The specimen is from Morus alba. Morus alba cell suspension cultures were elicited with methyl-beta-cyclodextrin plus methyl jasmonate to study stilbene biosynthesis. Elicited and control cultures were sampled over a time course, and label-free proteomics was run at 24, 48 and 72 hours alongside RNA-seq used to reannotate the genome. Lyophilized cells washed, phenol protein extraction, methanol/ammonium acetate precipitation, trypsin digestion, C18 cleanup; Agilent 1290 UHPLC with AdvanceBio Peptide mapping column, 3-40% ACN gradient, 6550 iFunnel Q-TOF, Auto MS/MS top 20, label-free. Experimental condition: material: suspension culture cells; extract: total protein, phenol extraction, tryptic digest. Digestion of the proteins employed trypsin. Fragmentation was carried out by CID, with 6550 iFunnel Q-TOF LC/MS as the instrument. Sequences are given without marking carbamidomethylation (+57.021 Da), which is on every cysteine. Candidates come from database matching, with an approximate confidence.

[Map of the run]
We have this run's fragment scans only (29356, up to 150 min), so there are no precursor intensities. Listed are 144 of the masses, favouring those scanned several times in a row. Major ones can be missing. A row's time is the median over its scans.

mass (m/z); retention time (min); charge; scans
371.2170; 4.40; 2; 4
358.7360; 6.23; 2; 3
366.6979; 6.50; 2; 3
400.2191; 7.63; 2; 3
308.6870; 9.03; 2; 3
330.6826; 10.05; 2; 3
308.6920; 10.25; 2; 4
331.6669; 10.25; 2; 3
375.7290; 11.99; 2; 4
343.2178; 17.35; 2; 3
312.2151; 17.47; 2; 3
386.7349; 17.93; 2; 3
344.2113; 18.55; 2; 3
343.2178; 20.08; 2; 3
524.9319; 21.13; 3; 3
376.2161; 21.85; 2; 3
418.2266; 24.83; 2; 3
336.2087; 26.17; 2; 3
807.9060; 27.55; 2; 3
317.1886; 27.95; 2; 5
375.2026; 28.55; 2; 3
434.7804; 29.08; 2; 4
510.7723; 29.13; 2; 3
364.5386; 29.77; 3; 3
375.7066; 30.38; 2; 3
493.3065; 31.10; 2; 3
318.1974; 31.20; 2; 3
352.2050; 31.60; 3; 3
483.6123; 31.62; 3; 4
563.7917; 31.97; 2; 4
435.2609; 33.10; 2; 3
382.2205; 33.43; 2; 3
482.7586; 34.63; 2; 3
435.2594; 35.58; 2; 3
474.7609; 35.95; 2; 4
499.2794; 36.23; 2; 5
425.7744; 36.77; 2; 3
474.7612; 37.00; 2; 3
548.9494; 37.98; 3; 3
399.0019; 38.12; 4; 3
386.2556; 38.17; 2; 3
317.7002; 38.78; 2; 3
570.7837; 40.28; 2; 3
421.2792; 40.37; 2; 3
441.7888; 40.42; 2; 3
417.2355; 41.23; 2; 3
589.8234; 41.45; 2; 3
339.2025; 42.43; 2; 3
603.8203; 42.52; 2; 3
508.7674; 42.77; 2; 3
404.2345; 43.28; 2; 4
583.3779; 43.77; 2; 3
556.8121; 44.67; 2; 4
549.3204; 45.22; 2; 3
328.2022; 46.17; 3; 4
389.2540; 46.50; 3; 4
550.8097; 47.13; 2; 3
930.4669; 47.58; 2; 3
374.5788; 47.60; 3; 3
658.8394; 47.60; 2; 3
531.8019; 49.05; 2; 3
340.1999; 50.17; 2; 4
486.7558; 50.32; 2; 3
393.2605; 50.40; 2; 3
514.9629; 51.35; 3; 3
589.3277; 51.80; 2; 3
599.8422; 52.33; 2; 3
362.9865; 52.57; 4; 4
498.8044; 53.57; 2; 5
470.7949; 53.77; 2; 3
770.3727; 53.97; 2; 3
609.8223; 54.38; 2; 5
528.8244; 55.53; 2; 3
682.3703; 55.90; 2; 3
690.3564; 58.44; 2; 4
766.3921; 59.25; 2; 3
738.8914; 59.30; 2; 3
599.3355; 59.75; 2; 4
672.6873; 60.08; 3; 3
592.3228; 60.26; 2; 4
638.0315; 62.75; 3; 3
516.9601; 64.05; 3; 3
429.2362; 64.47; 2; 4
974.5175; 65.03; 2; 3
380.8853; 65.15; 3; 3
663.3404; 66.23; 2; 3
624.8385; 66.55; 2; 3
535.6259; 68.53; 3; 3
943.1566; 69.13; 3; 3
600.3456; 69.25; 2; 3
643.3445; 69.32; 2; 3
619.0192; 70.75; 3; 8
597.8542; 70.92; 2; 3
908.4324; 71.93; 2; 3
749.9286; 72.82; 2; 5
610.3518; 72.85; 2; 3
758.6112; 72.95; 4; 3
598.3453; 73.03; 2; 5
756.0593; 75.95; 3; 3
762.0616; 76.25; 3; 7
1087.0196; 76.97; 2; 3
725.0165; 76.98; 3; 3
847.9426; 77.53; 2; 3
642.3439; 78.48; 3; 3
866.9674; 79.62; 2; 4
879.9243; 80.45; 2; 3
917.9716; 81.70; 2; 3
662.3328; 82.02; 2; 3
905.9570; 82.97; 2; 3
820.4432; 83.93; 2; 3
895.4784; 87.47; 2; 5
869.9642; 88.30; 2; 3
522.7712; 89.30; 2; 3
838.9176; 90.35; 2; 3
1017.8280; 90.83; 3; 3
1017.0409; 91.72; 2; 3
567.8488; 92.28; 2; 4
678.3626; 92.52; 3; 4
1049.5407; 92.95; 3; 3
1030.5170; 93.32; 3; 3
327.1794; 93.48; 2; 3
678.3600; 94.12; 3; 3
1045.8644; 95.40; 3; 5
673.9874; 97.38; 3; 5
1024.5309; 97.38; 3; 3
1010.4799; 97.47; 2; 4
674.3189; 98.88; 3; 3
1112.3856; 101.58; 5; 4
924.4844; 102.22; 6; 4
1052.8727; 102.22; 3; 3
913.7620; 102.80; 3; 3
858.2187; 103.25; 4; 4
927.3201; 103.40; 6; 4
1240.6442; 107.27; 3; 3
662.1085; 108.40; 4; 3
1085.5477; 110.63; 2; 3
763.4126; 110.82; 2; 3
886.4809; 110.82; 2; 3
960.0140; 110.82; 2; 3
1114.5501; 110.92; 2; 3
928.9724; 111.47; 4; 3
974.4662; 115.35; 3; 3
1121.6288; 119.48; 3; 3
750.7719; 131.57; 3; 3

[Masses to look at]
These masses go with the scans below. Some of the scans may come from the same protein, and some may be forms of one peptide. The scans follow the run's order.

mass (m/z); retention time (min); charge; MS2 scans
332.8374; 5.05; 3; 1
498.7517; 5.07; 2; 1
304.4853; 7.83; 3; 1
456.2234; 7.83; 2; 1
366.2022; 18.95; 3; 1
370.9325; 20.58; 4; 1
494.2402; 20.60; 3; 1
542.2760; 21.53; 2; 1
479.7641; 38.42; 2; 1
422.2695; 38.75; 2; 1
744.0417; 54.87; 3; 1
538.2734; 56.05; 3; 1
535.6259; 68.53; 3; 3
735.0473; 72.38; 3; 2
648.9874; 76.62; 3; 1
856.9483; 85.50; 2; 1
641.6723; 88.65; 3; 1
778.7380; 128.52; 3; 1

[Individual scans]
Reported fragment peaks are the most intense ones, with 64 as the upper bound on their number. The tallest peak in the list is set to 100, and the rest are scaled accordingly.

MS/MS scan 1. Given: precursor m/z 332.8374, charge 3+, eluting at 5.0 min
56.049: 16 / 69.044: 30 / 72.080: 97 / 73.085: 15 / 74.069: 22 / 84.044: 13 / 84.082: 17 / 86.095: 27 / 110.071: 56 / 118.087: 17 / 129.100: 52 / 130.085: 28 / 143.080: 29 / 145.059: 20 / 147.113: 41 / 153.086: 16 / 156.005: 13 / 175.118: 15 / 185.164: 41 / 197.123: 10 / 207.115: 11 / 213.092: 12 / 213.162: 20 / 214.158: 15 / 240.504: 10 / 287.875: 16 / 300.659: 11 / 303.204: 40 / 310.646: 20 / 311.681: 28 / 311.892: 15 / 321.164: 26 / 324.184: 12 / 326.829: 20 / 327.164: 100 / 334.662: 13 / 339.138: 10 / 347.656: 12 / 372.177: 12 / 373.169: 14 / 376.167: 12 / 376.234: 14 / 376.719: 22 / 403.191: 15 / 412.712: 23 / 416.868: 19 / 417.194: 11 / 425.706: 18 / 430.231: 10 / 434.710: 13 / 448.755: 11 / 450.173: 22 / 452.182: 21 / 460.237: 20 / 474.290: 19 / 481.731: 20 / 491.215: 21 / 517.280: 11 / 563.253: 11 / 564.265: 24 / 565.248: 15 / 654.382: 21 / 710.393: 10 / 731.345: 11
Ion assignments: precursor-NH3 3+ at 327.164, imm. V at 72.080, imm. H at 110.071, y1 at 147.113, y3 at 303.204, y1-NH3 at 130.085, precursor-H2O 3+ at 326.829, b8 2+ at 425.706, imm. K-NH3 at 84.082, imm. V iso1 at 73.085, b6 2+ at 347.656, b7 2+ at 376.167, b8-NH3 2+ at 417.194, b6-NH3 2+ at 339.138, y8 2+ at 430.231
Rank 1: HSFANHGVK
Assignment confidence: more likely than not, 75%
Protein: Dihydrolipoyl dehydrogenase (L484_026150, W9R882, Morus notabilis), if the peptide is right

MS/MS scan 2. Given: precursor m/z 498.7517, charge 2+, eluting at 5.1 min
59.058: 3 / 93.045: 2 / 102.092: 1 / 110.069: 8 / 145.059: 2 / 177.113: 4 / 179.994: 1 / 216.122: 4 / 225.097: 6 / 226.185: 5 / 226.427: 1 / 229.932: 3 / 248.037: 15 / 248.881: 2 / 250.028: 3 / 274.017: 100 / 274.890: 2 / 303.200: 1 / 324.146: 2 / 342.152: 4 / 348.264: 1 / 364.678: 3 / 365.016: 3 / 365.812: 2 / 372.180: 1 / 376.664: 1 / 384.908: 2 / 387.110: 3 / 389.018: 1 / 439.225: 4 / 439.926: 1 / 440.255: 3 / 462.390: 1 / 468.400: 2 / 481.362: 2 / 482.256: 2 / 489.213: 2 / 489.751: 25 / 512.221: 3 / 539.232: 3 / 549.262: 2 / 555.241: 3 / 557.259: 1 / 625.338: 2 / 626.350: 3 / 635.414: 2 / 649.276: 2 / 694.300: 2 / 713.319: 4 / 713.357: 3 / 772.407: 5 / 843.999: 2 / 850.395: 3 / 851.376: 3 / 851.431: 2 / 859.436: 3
Ion assignments: precursor-H2O 2+ at 489.751, imm. H at 110.069, b2 at 225.097, y7 at 772.407, b5-H2O at 539.232, y8 at 859.436, y4 at 440.255, b8 at 850.395, b6 at 694.300, y6 at 625.338, y3 at 303.200
Rank 1: HSFANHGVK
Assignment confidence: highly likely, 90%
Protein: Dihydrolipoyl dehydrogenase (L484_026150, W9R882, Morus notabilis)

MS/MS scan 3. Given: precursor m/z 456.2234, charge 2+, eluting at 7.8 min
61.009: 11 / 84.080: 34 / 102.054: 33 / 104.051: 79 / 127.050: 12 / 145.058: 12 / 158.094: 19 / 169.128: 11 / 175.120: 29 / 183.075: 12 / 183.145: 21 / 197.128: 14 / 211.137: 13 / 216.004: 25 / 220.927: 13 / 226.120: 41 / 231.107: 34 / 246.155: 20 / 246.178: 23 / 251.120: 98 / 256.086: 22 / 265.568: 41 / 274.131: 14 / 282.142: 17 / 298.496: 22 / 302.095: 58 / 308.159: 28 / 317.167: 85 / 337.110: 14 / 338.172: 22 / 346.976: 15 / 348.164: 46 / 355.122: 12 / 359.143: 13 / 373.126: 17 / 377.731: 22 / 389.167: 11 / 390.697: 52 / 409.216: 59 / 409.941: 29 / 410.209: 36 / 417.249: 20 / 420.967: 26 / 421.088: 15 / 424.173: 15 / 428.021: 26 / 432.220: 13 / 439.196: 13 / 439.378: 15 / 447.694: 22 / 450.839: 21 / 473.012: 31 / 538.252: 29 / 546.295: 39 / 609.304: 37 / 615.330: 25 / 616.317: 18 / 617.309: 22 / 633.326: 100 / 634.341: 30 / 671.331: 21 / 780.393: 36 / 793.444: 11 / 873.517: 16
Ion assignments: y5 at 633.326, a2 at 251.120, y5 2+ at 317.167, imm. M at 104.051, y6 2+ at 390.697, y4 at 546.295, y6 at 780.393, imm. K-NH3 at 84.080, imm. E at 102.054, y1 at 175.120, y5-H2O 2+ at 308.159, y3 at 417.249, y1-NH3 at 158.094
Rank 1: MFSENKR
Assignment confidence: almost certain, 98%
Protein: E2 ubiquitin-conjugating enzyme (L484_007626, W9QKI5, Morus notabilis)

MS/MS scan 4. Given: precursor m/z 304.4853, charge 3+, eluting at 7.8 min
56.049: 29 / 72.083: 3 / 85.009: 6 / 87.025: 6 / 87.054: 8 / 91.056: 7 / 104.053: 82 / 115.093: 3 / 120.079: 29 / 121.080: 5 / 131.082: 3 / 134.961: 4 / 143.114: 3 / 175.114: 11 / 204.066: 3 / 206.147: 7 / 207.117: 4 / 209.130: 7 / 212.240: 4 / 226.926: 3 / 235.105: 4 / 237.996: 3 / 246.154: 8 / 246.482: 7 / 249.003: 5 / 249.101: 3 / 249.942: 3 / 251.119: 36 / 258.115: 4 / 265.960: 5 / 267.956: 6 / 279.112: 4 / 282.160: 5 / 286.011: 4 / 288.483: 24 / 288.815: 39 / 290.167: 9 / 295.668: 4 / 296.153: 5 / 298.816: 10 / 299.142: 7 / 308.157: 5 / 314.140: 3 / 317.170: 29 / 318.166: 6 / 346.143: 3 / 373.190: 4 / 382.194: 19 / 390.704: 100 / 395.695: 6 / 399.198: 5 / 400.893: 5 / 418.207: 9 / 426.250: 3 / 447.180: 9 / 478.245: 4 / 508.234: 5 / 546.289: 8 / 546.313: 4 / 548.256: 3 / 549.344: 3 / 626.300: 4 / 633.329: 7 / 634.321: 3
Same neutral mass as scan 3, at another charge and at about the same time. Shared peaks include that scan's y4, y5, y5 2+ and y6 2+.
Ion assignments: y6 2+ at 390.704, imm. M at 104.053, a2 at 251.119, imm. F at 120.079, y5 2+ at 317.170, y6-NH3 2+ at 382.194, imm. N at 87.054, y4 at 546.289, y3 2+ at 209.130, y5 at 633.329, y5-H2O 2+ at 308.157, FS internal at 235.105, b2 at 279.112
Rank 1: MFSENKR
Assignment confidence: more likely than not, 75%
Protein: E2 ubiquitin-conjugating enzyme (L484_007626, W9QKI5, Morus notabilis), if the peptide is right

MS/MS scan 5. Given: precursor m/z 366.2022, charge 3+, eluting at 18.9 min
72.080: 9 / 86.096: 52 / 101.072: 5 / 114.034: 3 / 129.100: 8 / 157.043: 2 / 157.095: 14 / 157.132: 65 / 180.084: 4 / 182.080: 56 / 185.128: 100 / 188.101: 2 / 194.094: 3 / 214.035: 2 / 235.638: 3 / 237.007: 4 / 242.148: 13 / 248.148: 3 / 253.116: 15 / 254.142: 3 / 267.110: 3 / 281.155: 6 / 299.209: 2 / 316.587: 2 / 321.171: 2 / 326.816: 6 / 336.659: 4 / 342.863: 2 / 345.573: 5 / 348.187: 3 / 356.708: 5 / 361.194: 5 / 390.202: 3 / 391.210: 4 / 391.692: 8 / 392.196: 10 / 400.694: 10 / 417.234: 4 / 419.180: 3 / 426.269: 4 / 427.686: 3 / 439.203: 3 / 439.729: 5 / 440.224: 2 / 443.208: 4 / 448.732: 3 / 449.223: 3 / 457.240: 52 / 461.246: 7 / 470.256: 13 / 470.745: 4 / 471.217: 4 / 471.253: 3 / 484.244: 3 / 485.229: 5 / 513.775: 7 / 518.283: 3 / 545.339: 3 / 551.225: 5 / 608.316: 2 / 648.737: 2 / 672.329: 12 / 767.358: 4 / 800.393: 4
Ion assignments: no assignments
Rank 1: no confident match

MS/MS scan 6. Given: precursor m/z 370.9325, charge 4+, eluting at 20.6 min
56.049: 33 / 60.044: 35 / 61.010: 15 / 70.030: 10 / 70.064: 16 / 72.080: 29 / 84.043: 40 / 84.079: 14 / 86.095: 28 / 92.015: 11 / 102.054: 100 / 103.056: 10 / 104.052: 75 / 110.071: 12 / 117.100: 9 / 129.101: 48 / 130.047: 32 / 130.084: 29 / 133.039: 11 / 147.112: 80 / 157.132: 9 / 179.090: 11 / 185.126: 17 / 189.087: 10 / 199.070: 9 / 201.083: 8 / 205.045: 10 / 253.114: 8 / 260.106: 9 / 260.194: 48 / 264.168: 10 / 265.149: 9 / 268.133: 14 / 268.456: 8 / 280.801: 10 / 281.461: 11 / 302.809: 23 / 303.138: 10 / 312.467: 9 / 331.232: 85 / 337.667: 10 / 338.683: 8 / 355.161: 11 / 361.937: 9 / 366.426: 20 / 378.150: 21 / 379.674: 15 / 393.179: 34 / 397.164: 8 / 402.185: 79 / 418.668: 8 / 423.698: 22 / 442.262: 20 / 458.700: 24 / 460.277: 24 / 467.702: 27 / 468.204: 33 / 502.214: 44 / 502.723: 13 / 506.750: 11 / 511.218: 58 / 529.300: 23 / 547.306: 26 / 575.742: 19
Ion assignments: imm. E at 102.054, y3 at 331.232, y1 at 147.112, b7 2+ at 402.185, imm. M at 104.052, b9 2+ at 511.218, y2 at 260.194, y1-H2O at 129.101, b9-H2O 2+ at 502.214, imm. E-H2O at 84.043, imm. S at 60.044, b7-H2O 2+ at 393.179, b4 at 468.204, imm. V at 72.080, y1-NH3 at 130.084, imm. L/I at 86.095, b8 2+ at 467.702, y5 at 547.306, b8-H2O 2+ at 458.700, y4 at 460.277, y5-H2O at 529.300, y4-H2O at 442.262, precursor-H2O 4+ at 366.426, b10 2+ at 575.742, AL internal at 185.126, imm. P at 70.064, imm. K-NH3 at 84.079, imm. H at 110.071, imm. E iso1 at 103.056, b5 2+ at 303.138, b2 at 260.106, y5-H2O 2+ at 265.149, AL-CO internal at 157.132, b7 3+ at 268.456, b3 at 397.164
Rank 1: VCHAHPTMSEALK
Assignment confidence: almost certain, 99%
Protein: Dihydrolipoyl dehydrogenase (L484_026150, W9R882, Morus notabilis)

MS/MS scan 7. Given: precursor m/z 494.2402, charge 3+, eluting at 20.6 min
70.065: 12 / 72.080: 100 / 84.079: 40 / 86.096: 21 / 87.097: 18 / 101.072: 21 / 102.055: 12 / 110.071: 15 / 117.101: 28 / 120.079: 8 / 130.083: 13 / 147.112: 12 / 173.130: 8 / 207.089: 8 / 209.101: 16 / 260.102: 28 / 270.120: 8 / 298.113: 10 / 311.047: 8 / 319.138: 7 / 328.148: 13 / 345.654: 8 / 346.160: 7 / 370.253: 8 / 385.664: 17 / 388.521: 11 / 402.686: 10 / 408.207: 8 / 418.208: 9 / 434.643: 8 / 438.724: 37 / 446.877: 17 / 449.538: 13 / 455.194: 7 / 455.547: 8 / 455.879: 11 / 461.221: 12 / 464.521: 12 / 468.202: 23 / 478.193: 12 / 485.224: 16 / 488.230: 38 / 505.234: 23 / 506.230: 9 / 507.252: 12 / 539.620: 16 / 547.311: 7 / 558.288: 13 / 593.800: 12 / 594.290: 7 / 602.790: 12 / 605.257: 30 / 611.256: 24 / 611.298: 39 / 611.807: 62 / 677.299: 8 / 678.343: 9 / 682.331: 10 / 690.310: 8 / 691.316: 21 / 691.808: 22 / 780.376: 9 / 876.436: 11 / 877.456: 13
Same neutral mass as scan 6, in a different charge state and at about the same time. Shared peaks include that scan's b2, b4, y1 and y5.
Ion assignments: imm. V at 72.080, imm. K-NH3 at 84.079, y11 2+ at 611.298, precursor-H2O 3+ at 488.230, y8 2+ at 438.724, b5 at 605.257, b2 at 260.102, b11 2+ at 611.256, b4 at 468.202, y12 2+ at 691.316, imm. L/I at 86.096, HA internal at 209.101, imm. H at 110.071, y1-NH3 at 130.083, y9 2+ at 507.252, y11-NH3 2+ at 602.790, y1 at 147.112, imm. P at 70.065, imm. E at 102.055, y8 at 876.436, y6 at 678.343, HAH internal at 346.160, y5 at 547.311
Rank 1: VCHAHPTMSEALK
Assignment confidence: almost certain, 99%
Protein: Dihydrolipoyl dehydrogenase (L484_026150, W9R882, Morus notabilis)

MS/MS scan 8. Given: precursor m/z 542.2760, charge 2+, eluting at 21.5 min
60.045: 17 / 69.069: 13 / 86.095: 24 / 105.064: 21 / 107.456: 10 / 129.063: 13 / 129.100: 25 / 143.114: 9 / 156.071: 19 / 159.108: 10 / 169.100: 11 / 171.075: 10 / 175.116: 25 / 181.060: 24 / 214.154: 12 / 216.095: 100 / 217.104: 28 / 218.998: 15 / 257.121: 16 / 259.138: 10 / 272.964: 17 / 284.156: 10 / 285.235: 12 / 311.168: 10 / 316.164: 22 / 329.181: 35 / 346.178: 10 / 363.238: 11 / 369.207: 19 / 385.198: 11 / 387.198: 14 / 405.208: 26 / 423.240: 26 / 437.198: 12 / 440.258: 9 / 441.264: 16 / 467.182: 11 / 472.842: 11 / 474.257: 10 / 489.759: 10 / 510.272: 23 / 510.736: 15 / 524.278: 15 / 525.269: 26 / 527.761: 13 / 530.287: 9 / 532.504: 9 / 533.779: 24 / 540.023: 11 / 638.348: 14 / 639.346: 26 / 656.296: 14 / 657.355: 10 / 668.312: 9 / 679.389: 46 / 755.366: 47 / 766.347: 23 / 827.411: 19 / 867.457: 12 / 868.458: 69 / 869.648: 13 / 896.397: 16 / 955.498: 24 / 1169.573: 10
Ion assignments: b2 at 216.095, y8 at 868.458, y7 at 755.366, b3 at 329.181, b5-NH3 at 525.269, imm. L/I at 86.095, b8 at 827.411, a1 at 60.045, y2 at 257.121, b5-H2O at 524.278, y6 at 656.296, b3-H2O at 311.168, y9-H2O 2+ at 489.759
Rank 1: SQLVNGEVTH
Assignment confidence: highly likely, 90%
Protein: La-related protein 1B (L484_016028, W9RMM6, Morus notabilis)

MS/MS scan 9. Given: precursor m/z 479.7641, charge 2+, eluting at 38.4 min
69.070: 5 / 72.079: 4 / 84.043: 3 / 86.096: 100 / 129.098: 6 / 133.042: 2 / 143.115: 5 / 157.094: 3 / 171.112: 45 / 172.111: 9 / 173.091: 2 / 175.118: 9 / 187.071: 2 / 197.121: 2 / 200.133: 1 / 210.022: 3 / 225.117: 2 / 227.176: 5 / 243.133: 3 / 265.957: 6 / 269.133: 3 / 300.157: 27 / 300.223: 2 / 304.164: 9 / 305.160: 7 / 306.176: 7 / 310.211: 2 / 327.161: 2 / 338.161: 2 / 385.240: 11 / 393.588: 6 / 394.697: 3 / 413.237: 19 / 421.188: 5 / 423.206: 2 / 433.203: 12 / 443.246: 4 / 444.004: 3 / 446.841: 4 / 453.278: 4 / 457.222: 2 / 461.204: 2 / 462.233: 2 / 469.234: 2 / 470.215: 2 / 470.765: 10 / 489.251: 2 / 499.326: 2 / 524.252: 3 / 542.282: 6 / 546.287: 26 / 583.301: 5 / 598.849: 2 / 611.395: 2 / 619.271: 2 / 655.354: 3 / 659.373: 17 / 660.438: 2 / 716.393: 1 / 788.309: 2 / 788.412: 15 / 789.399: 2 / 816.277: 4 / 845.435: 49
Ion assignments: imm. L/I at 86.096, y7 at 845.435, b2 at 171.112, b3 at 300.157, y4 at 546.287, b4 at 413.237, y5 at 659.373, y6 at 788.412, y3 at 433.203, a4 at 385.240, precursor-H2O 2+ at 470.765, y2 at 304.164, y1 at 175.118, LL internal at 227.176, b6 at 655.354, EL internal at 243.133, imm. E-H2O at 84.043, GE internal at 187.071
Rank 1: IGELLEER
Assignment confidence: almost certain, 99%
Protein: Triosephosphate isomerase (L484_024951, W9R6S4, Morus notabilis)

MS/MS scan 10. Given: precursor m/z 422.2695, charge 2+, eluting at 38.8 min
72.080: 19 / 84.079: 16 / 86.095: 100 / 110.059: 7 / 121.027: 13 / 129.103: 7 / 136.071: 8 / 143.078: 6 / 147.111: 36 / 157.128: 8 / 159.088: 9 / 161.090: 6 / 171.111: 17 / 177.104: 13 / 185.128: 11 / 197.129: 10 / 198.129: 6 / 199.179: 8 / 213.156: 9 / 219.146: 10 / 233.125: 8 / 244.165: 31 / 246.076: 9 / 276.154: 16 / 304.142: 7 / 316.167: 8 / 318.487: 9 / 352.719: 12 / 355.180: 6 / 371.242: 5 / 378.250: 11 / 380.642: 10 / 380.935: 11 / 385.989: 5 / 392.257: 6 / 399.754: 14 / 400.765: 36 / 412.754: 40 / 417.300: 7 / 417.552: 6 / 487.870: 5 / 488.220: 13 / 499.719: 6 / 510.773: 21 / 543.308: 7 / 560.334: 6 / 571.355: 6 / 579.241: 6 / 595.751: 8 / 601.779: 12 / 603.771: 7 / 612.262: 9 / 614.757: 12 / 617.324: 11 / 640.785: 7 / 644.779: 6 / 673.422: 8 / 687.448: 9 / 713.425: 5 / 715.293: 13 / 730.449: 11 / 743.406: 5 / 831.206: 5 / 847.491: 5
Ion assignments: imm. L/I at 86.095, y1 at 147.111, b2 at 171.111, imm. K-NH3 at 84.079, y2 at 276.154, y6 at 730.449, b4-H2O 2+ at 219.146, y5 at 673.422, y4-NH3 at 543.308, y1-H2O at 129.103, y4 at 560.334, y6-NH3 at 713.425
Rank 1: LGIK[Carbamyl]IEK
Assignment confidence: about even, 45%
Other candidates: IGLK[Carbamyl]LEK (about even, 45%)
These differ only by I and L, which have the same mass.
Protein: (S)-ureidoglycine aminohydrolase cupin domain-containing protein (L484_025166, W9RZP3, Morus notabilis)

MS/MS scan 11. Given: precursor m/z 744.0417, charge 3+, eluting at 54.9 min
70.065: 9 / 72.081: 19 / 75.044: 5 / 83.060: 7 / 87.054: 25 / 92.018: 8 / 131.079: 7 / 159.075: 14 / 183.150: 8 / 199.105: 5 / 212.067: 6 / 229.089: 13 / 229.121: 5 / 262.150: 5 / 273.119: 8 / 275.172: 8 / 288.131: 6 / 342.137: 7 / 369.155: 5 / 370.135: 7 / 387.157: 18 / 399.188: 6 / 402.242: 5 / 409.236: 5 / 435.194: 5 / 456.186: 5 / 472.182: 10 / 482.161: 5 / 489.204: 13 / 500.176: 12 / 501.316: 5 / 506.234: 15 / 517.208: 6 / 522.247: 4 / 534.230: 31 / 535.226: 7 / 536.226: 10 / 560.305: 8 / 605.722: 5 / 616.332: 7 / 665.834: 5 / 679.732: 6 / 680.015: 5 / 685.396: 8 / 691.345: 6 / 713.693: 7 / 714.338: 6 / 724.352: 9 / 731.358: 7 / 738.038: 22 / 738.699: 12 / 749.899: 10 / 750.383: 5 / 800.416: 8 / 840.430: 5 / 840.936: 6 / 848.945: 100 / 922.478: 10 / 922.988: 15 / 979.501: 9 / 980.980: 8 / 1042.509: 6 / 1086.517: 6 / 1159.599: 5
Ion assignments: y16 2+ at 848.945, b5 at 534.230, imm. N at 87.054, precursor-H2O 3+ at 738.038, imm. V at 72.081, b4 at 387.157, a5 at 506.234, b2 at 159.075, y17 2+ at 922.478, y14 2+ at 749.899, imm. P at 70.065, y18 2+ at 979.501, y15 2+ at 800.416, b3 at 273.119, b4-NH3 at 370.135, y6 at 616.332, y7 at 731.358, y19 3+ at 691.345, b5-NH3 at 517.208, y16-NH3 2+ iso1 at 840.936, y7-NH3 at 714.338, y10-H2O at 1042.509, y4 at 402.242, y11 at 1159.599, b14 2+ at 750.383, b4-H2O at 369.155, PT internal at 199.105, y5 at 501.316, y16-NH3 2+ at 840.430
Rank 1: ASNNFPTPLEVSNKDDVAVGR
Assignment confidence: almost certain, 99%
Protein: aspartate-semialdehyde dehydrogenase (L484_005522, W9R0S2, Morus notabilis)

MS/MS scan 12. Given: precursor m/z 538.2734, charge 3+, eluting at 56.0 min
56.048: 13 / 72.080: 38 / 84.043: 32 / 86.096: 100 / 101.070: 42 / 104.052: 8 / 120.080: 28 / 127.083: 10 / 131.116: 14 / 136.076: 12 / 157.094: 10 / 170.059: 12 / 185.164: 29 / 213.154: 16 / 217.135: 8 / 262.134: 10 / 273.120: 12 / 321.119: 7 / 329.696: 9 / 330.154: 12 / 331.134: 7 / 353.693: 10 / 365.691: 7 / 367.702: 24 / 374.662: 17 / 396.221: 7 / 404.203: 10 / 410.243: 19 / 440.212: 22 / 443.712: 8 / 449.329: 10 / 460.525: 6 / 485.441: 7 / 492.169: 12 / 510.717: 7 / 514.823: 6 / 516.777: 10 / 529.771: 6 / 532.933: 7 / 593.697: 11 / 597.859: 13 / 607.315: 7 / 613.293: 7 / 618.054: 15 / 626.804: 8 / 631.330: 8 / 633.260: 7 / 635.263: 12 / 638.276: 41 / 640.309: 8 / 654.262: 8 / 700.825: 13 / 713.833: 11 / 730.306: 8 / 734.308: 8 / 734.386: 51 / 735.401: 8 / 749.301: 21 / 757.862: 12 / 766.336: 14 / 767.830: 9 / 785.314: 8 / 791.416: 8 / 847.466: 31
Ion assignments: imm. L/I at 86.096, b6 at 734.386, imm. Q at 101.070, y6 at 638.276, imm. V at 72.080, imm. Q-NH3 at 84.043, b7 at 847.466, a2 at 185.164, imm. F at 120.080, b6 2+ at 367.702, y8 2+ at 440.212, y7-NH3 at 749.301, y7-H2O 2+ at 374.662, y7 at 766.336, y12 2+ at 700.825, y2 at 262.134, b9 2+ at 516.777, imm. M at 104.052
Rank 1: VIKDFMIQGGDFDK
Assignment confidence: highly likely, 90%
Protein: Peptidyl-prolyl cis-trans isomerase (L484_017475, W9QW97, Morus notabilis)

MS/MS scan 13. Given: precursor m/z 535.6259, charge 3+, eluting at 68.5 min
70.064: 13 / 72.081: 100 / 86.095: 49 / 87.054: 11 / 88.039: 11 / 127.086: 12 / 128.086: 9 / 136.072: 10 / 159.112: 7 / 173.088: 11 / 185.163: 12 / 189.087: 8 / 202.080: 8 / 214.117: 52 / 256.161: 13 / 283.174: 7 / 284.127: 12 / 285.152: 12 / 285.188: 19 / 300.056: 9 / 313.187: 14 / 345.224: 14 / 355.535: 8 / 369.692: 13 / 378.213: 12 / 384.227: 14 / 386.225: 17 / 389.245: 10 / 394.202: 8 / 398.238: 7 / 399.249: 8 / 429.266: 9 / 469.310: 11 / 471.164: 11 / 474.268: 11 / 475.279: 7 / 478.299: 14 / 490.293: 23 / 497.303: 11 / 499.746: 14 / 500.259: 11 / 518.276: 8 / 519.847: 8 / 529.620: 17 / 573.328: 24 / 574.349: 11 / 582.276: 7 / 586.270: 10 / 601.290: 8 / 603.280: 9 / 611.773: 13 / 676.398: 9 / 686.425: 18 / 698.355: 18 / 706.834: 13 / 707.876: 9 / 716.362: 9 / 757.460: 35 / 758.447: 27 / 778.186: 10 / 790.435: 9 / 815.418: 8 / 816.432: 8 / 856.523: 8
Ion assignments: imm. V at 72.081, imm. L/I at 86.095, y4 at 490.293, b7-H2O at 698.355, precursor-H2O 3+ at 529.620, imm. P at 70.064, b3 at 284.127, a2 at 127.086, imm. N at 87.054, y1-NH3 at 173.088, y3 at 389.245, b7 at 716.362, y6 at 676.398, y7 at 790.435, b6 at 603.280, b8 at 815.418
Rank 1: GPEFATIVNSVTAKK[Carbamyl]
Assignment confidence: about even, 40%
Other candidates: GPEFATIVNSVTAK[Carbamyl]K (less likely, 15%)
Too few site-determining ions to place the modification firmly.
Protein: Triosephosphate isomerase (L484_024951, W9R6S4, Morus notabilis), if the peptide is right

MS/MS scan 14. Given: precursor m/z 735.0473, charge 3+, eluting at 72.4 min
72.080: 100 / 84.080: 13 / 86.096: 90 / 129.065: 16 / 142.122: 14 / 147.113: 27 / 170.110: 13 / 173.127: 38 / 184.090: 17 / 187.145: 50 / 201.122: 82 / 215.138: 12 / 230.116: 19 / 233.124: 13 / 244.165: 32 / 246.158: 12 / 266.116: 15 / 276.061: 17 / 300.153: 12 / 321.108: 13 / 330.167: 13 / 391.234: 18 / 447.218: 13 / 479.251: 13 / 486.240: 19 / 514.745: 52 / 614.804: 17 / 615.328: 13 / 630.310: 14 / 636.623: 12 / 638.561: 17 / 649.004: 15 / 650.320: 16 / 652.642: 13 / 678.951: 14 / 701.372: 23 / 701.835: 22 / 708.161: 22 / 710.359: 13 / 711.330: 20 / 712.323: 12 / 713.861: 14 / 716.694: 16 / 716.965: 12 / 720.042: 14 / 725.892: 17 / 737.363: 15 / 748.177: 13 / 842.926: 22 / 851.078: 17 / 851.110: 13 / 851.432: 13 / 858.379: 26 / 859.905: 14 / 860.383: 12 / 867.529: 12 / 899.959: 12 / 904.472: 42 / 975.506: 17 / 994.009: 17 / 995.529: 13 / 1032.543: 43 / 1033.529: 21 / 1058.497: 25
Ion assignments: imm. V at 72.080, imm. L/I at 86.096, b2 at 201.122, y10 at 1032.543, y8 at 904.472, a2 at 173.127, y2 at 244.165, y1 at 147.113, b11 at 1058.497, y3 at 391.234, y9 at 975.506, imm. K-NH3 at 84.080, y9-H2O 2+ at 479.251, EIG internal at 300.153
Rank 1: VTPAGSTESVEIGAGDLVEFPK
Assignment confidence: highly likely, 90%
Protein: (S)-ureidoglycine aminohydrolase cupin domain-containing protein (L484_025166, W9RZP3, Morus notabilis)

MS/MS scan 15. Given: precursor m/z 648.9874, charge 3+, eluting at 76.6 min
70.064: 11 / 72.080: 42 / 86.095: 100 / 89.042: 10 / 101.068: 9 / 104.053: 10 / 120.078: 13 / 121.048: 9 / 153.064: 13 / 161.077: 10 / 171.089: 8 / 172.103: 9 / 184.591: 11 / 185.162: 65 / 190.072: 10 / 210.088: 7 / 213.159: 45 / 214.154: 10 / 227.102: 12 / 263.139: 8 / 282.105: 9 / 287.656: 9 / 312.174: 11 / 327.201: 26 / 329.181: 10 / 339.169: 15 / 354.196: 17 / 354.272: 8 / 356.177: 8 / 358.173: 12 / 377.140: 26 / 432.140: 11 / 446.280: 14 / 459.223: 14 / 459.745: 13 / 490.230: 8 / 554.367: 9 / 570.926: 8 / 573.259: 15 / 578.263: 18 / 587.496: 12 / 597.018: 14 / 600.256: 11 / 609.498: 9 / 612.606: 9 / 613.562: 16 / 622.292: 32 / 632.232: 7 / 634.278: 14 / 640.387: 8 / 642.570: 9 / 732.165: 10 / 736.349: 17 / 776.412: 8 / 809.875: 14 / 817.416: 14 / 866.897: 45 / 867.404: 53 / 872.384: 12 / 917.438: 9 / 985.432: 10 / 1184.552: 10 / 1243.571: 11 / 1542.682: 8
Ion assignments: imm. L/I at 86.095, a2 at 185.162, y14 2+ iso1 at 867.404, y14 2+ at 866.897, b2 at 213.159, imm. V at 72.080, y10 2+ at 622.292, b3 at 327.201, y14 3+ at 578.263, y12 2+ at 736.349, y7 2+ at 459.223, y13 2+ at 809.875, imm. F at 120.078, imm. P at 70.064, y2 at 312.174, y10 at 1243.571, y4 2+ at 287.656, y7 at 917.438, INFD internal at 490.230, YV internal at 263.139
Rank 1: VINFDLPNDIDDYVHR
Assignment confidence: highly likely, 90%
Protein: RNA helicase (L484_007324, W9REH8, Morus notabilis)

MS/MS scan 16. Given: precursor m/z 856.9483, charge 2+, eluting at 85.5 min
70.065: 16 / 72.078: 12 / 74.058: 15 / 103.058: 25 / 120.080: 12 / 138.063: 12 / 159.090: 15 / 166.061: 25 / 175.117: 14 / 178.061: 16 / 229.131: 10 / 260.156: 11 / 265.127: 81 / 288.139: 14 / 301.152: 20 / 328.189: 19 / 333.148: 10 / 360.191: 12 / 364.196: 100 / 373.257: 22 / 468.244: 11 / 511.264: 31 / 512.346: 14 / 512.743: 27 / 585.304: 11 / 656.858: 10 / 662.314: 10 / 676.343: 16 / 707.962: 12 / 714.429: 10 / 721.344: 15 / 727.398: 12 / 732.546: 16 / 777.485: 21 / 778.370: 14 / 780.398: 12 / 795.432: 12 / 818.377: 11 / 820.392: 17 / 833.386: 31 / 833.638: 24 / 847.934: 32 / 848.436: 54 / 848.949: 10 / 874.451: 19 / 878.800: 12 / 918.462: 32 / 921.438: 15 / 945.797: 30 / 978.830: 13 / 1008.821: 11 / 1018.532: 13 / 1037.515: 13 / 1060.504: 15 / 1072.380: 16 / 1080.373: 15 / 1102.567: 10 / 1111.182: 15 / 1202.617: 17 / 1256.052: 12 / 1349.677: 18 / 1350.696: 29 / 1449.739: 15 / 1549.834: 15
Ion assignments: b3 at 364.196, b2 at 265.127, precursor-NH3 2+ at 848.436, precursor-H2O 2+ at 847.934, y8 at 918.462, b4 at 511.264, b1 at 166.061, y3 at 373.257, y12 at 1349.677, y11 at 1202.617, y6 at 676.343, y1 at 175.117, imm. F at 120.080, imm. V at 72.078, b12-NH3 2+ at 662.314
Rank 1: [Formyl]-HVVFGQVLEGMDVVR
Assignment confidence: highly likely, 90%
Protein: Peptidyl-prolyl cis-trans isomerase (L484_017475, W9QW97, Morus notabilis)

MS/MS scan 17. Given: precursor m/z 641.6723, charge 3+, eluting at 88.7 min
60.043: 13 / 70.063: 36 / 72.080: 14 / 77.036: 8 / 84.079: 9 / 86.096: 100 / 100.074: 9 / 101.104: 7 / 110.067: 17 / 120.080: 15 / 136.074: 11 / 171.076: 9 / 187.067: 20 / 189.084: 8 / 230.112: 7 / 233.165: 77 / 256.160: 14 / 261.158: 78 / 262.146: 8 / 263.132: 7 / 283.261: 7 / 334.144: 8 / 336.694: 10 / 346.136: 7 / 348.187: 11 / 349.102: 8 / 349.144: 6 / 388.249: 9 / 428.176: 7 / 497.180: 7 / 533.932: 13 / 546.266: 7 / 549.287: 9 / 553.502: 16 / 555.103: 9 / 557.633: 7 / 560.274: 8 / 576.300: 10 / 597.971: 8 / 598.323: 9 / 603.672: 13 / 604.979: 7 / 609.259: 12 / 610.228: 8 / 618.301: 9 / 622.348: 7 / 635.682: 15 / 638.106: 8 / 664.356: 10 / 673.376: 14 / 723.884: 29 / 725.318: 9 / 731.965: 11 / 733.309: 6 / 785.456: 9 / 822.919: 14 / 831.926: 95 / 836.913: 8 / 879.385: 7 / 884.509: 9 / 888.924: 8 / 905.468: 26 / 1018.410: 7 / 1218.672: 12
Ion assignments: imm. L/I at 86.096, y15 2+ at 831.926, b2 at 261.158, a2 at 233.165, y13 2+ at 723.884, y16 2+ at 905.468, imm. F at 120.080, imm. V at 72.080, y15-H2O 2+ at 822.919, y12 2+ at 673.376, imm. S at 60.043, b3 at 348.187, y12-H2O 2+ at 664.356, y6 2+ at 336.694, y7 at 785.456, y4 at 388.249, b5-H2O at 560.274, TQ internal at 230.112
Rank 1: IFSETQFDAVIHFAGLK
Assignment confidence: almost certain, 99%
Protein: UDP-glucose 4-epimerase (L484_002240, W9RMQ8, Morus notabilis)

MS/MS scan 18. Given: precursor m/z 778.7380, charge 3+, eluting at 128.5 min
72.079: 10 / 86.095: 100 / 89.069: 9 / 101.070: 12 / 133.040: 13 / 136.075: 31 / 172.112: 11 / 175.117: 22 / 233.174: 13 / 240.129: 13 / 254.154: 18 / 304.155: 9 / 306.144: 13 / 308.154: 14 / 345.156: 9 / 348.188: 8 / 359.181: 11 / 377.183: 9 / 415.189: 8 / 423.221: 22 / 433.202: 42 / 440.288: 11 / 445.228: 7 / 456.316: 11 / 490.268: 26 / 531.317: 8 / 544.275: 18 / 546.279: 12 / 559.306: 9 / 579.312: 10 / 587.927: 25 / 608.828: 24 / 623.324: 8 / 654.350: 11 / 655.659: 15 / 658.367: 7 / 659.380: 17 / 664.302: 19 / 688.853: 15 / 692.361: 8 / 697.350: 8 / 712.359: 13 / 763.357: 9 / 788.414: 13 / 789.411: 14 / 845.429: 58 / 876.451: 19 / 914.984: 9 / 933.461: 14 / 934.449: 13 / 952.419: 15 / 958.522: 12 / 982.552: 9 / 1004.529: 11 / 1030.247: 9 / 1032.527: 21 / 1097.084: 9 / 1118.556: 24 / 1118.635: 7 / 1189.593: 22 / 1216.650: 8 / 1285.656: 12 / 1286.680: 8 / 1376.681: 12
Relative to scan 9, the neutral mass is about 1375.68 Da heavier. The peaks in common include scan 9's y1, y3, y4, y5, y6 and y7.
Ion assignments: imm. L/I at 86.095, y7 at 845.429, y3 at 433.202, imm. Y at 136.075, b5 at 490.268, y9 at 1118.556, y1 at 175.117, y10 at 1189.593, y7 2+ at 423.221, b11 at 1032.527, b9 at 876.451, y5 at 659.380, b10 at 933.461, y6 at 788.414, b3 at 306.144, y4 at 546.279, y8 at 958.522, y11-NH3 at 1285.656, b14 at 1376.681, imm. V at 72.079, b4 at 377.183, b8 at 763.357, IAC internal at 345.156, b13 at 1216.650, y3-H2O at 415.189, YAL internal at 348.188, y12-H2O 2+ at 692.361
Rank 1: AAYALSEGLGVIACIGELLEER
Assignment confidence: almost certain, 99%
Protein: Triosephosphate isomerase (L484_024951, W9R6S4, Morus notabilis)

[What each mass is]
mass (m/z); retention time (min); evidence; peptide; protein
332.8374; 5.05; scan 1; HSFANHGVK (uncertain); Dihydrolipoyl dehydrogenase (W9R882), if the peptide is right
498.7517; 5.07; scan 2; HSFANHGVK; Dihydrolipoyl dehydrogenase (W9R882)
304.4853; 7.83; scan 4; MFSENKR (uncertain); E2 ubiquitin-conjugating enzyme (W9QKI5), if the peptide is right
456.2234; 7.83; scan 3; MFSENKR; E2 ubiquitin-conjugating enzyme (W9QKI5)
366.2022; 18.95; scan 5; no label; -
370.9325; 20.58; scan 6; VCHAHPTMSEALK; Dihydrolipoyl dehydrogenase (W9R882)
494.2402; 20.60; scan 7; VCHAHPTMSEALK; Dihydrolipoyl dehydrogenase (W9R882)
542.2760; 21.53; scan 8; SQLVNGEVTH; La-related protein 1B (W9RMM6)
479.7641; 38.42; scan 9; IGELLEER; Triosephosphate isomerase (W9R6S4)
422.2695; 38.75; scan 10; LGIK[Carbamyl]IEK (I or L uncertain); (S)-ureidoglycine aminohydrolase cupin domain-containing protein (W9RZP3)
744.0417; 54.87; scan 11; ASNNFPTPLEVSNKDDVAVGR; aspartate-semialdehyde dehydrogenase (W9R0S2)
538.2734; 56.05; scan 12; VIKDFMIQGGDFDK; Peptidyl-prolyl cis-trans isomerase (W9QW97)
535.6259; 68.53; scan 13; GPEFATIVNSVTAKK[Carbamyl] (only a guess); Triosephosphate isomerase (W9R6S4), if the peptide is right
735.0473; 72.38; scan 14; VTPAGSTESVEIGAGDLVEFPK; (S)-ureidoglycine aminohydrolase cupin domain-containing protein (W9RZP3)
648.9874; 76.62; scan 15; VINFDLPNDIDDYVHR; RNA helicase (W9REH8)
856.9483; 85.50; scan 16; [Formyl]-HVVFGQVLEGMDVVR; Peptidyl-prolyl cis-trans isomerase (W9QW97)
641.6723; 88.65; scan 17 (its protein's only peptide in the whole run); IFSETQFDAVIHFAGLK; UDP-glucose 4-epimerase (W9RMQ8) (rests on one peptide)
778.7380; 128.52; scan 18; AAYALSEGLGVIACIGELLEER; Triosephosphate isomerase (W9R6S4)

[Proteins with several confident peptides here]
- Scans 2, 6 and 7: 2 peptides of Dihydrolipoyl dehydrogenase (L484_026150, W9R882, Morus notabilis). These scans cover residues 99-107 and 476-488 of its 501 residues. Scan 1 may belong here too.
- Scans 9 and 18: 2 peptides of Triosephosphate isomerase (L484_024951, W9R6S4, Morus notabilis). These scans cover residues 182-203 of its 324 residues. Scan 13 may belong here too.
- Scans 10 and 14: 2 peptides of (S)-ureidoglycine aminohydrolase cupin domain-containing protein (L484_025166, W9RZP3, Morus notabilis). These scans cover residues 50-56 and 100-121 of its 140 residues.
- Scans 12 and 16: 2 peptides of Peptidyl-prolyl cis-trans isomerase (L484_017475, W9QW97, Morus notabilis). These scans cover residues 149-162 and 219-233 of its 261 residues.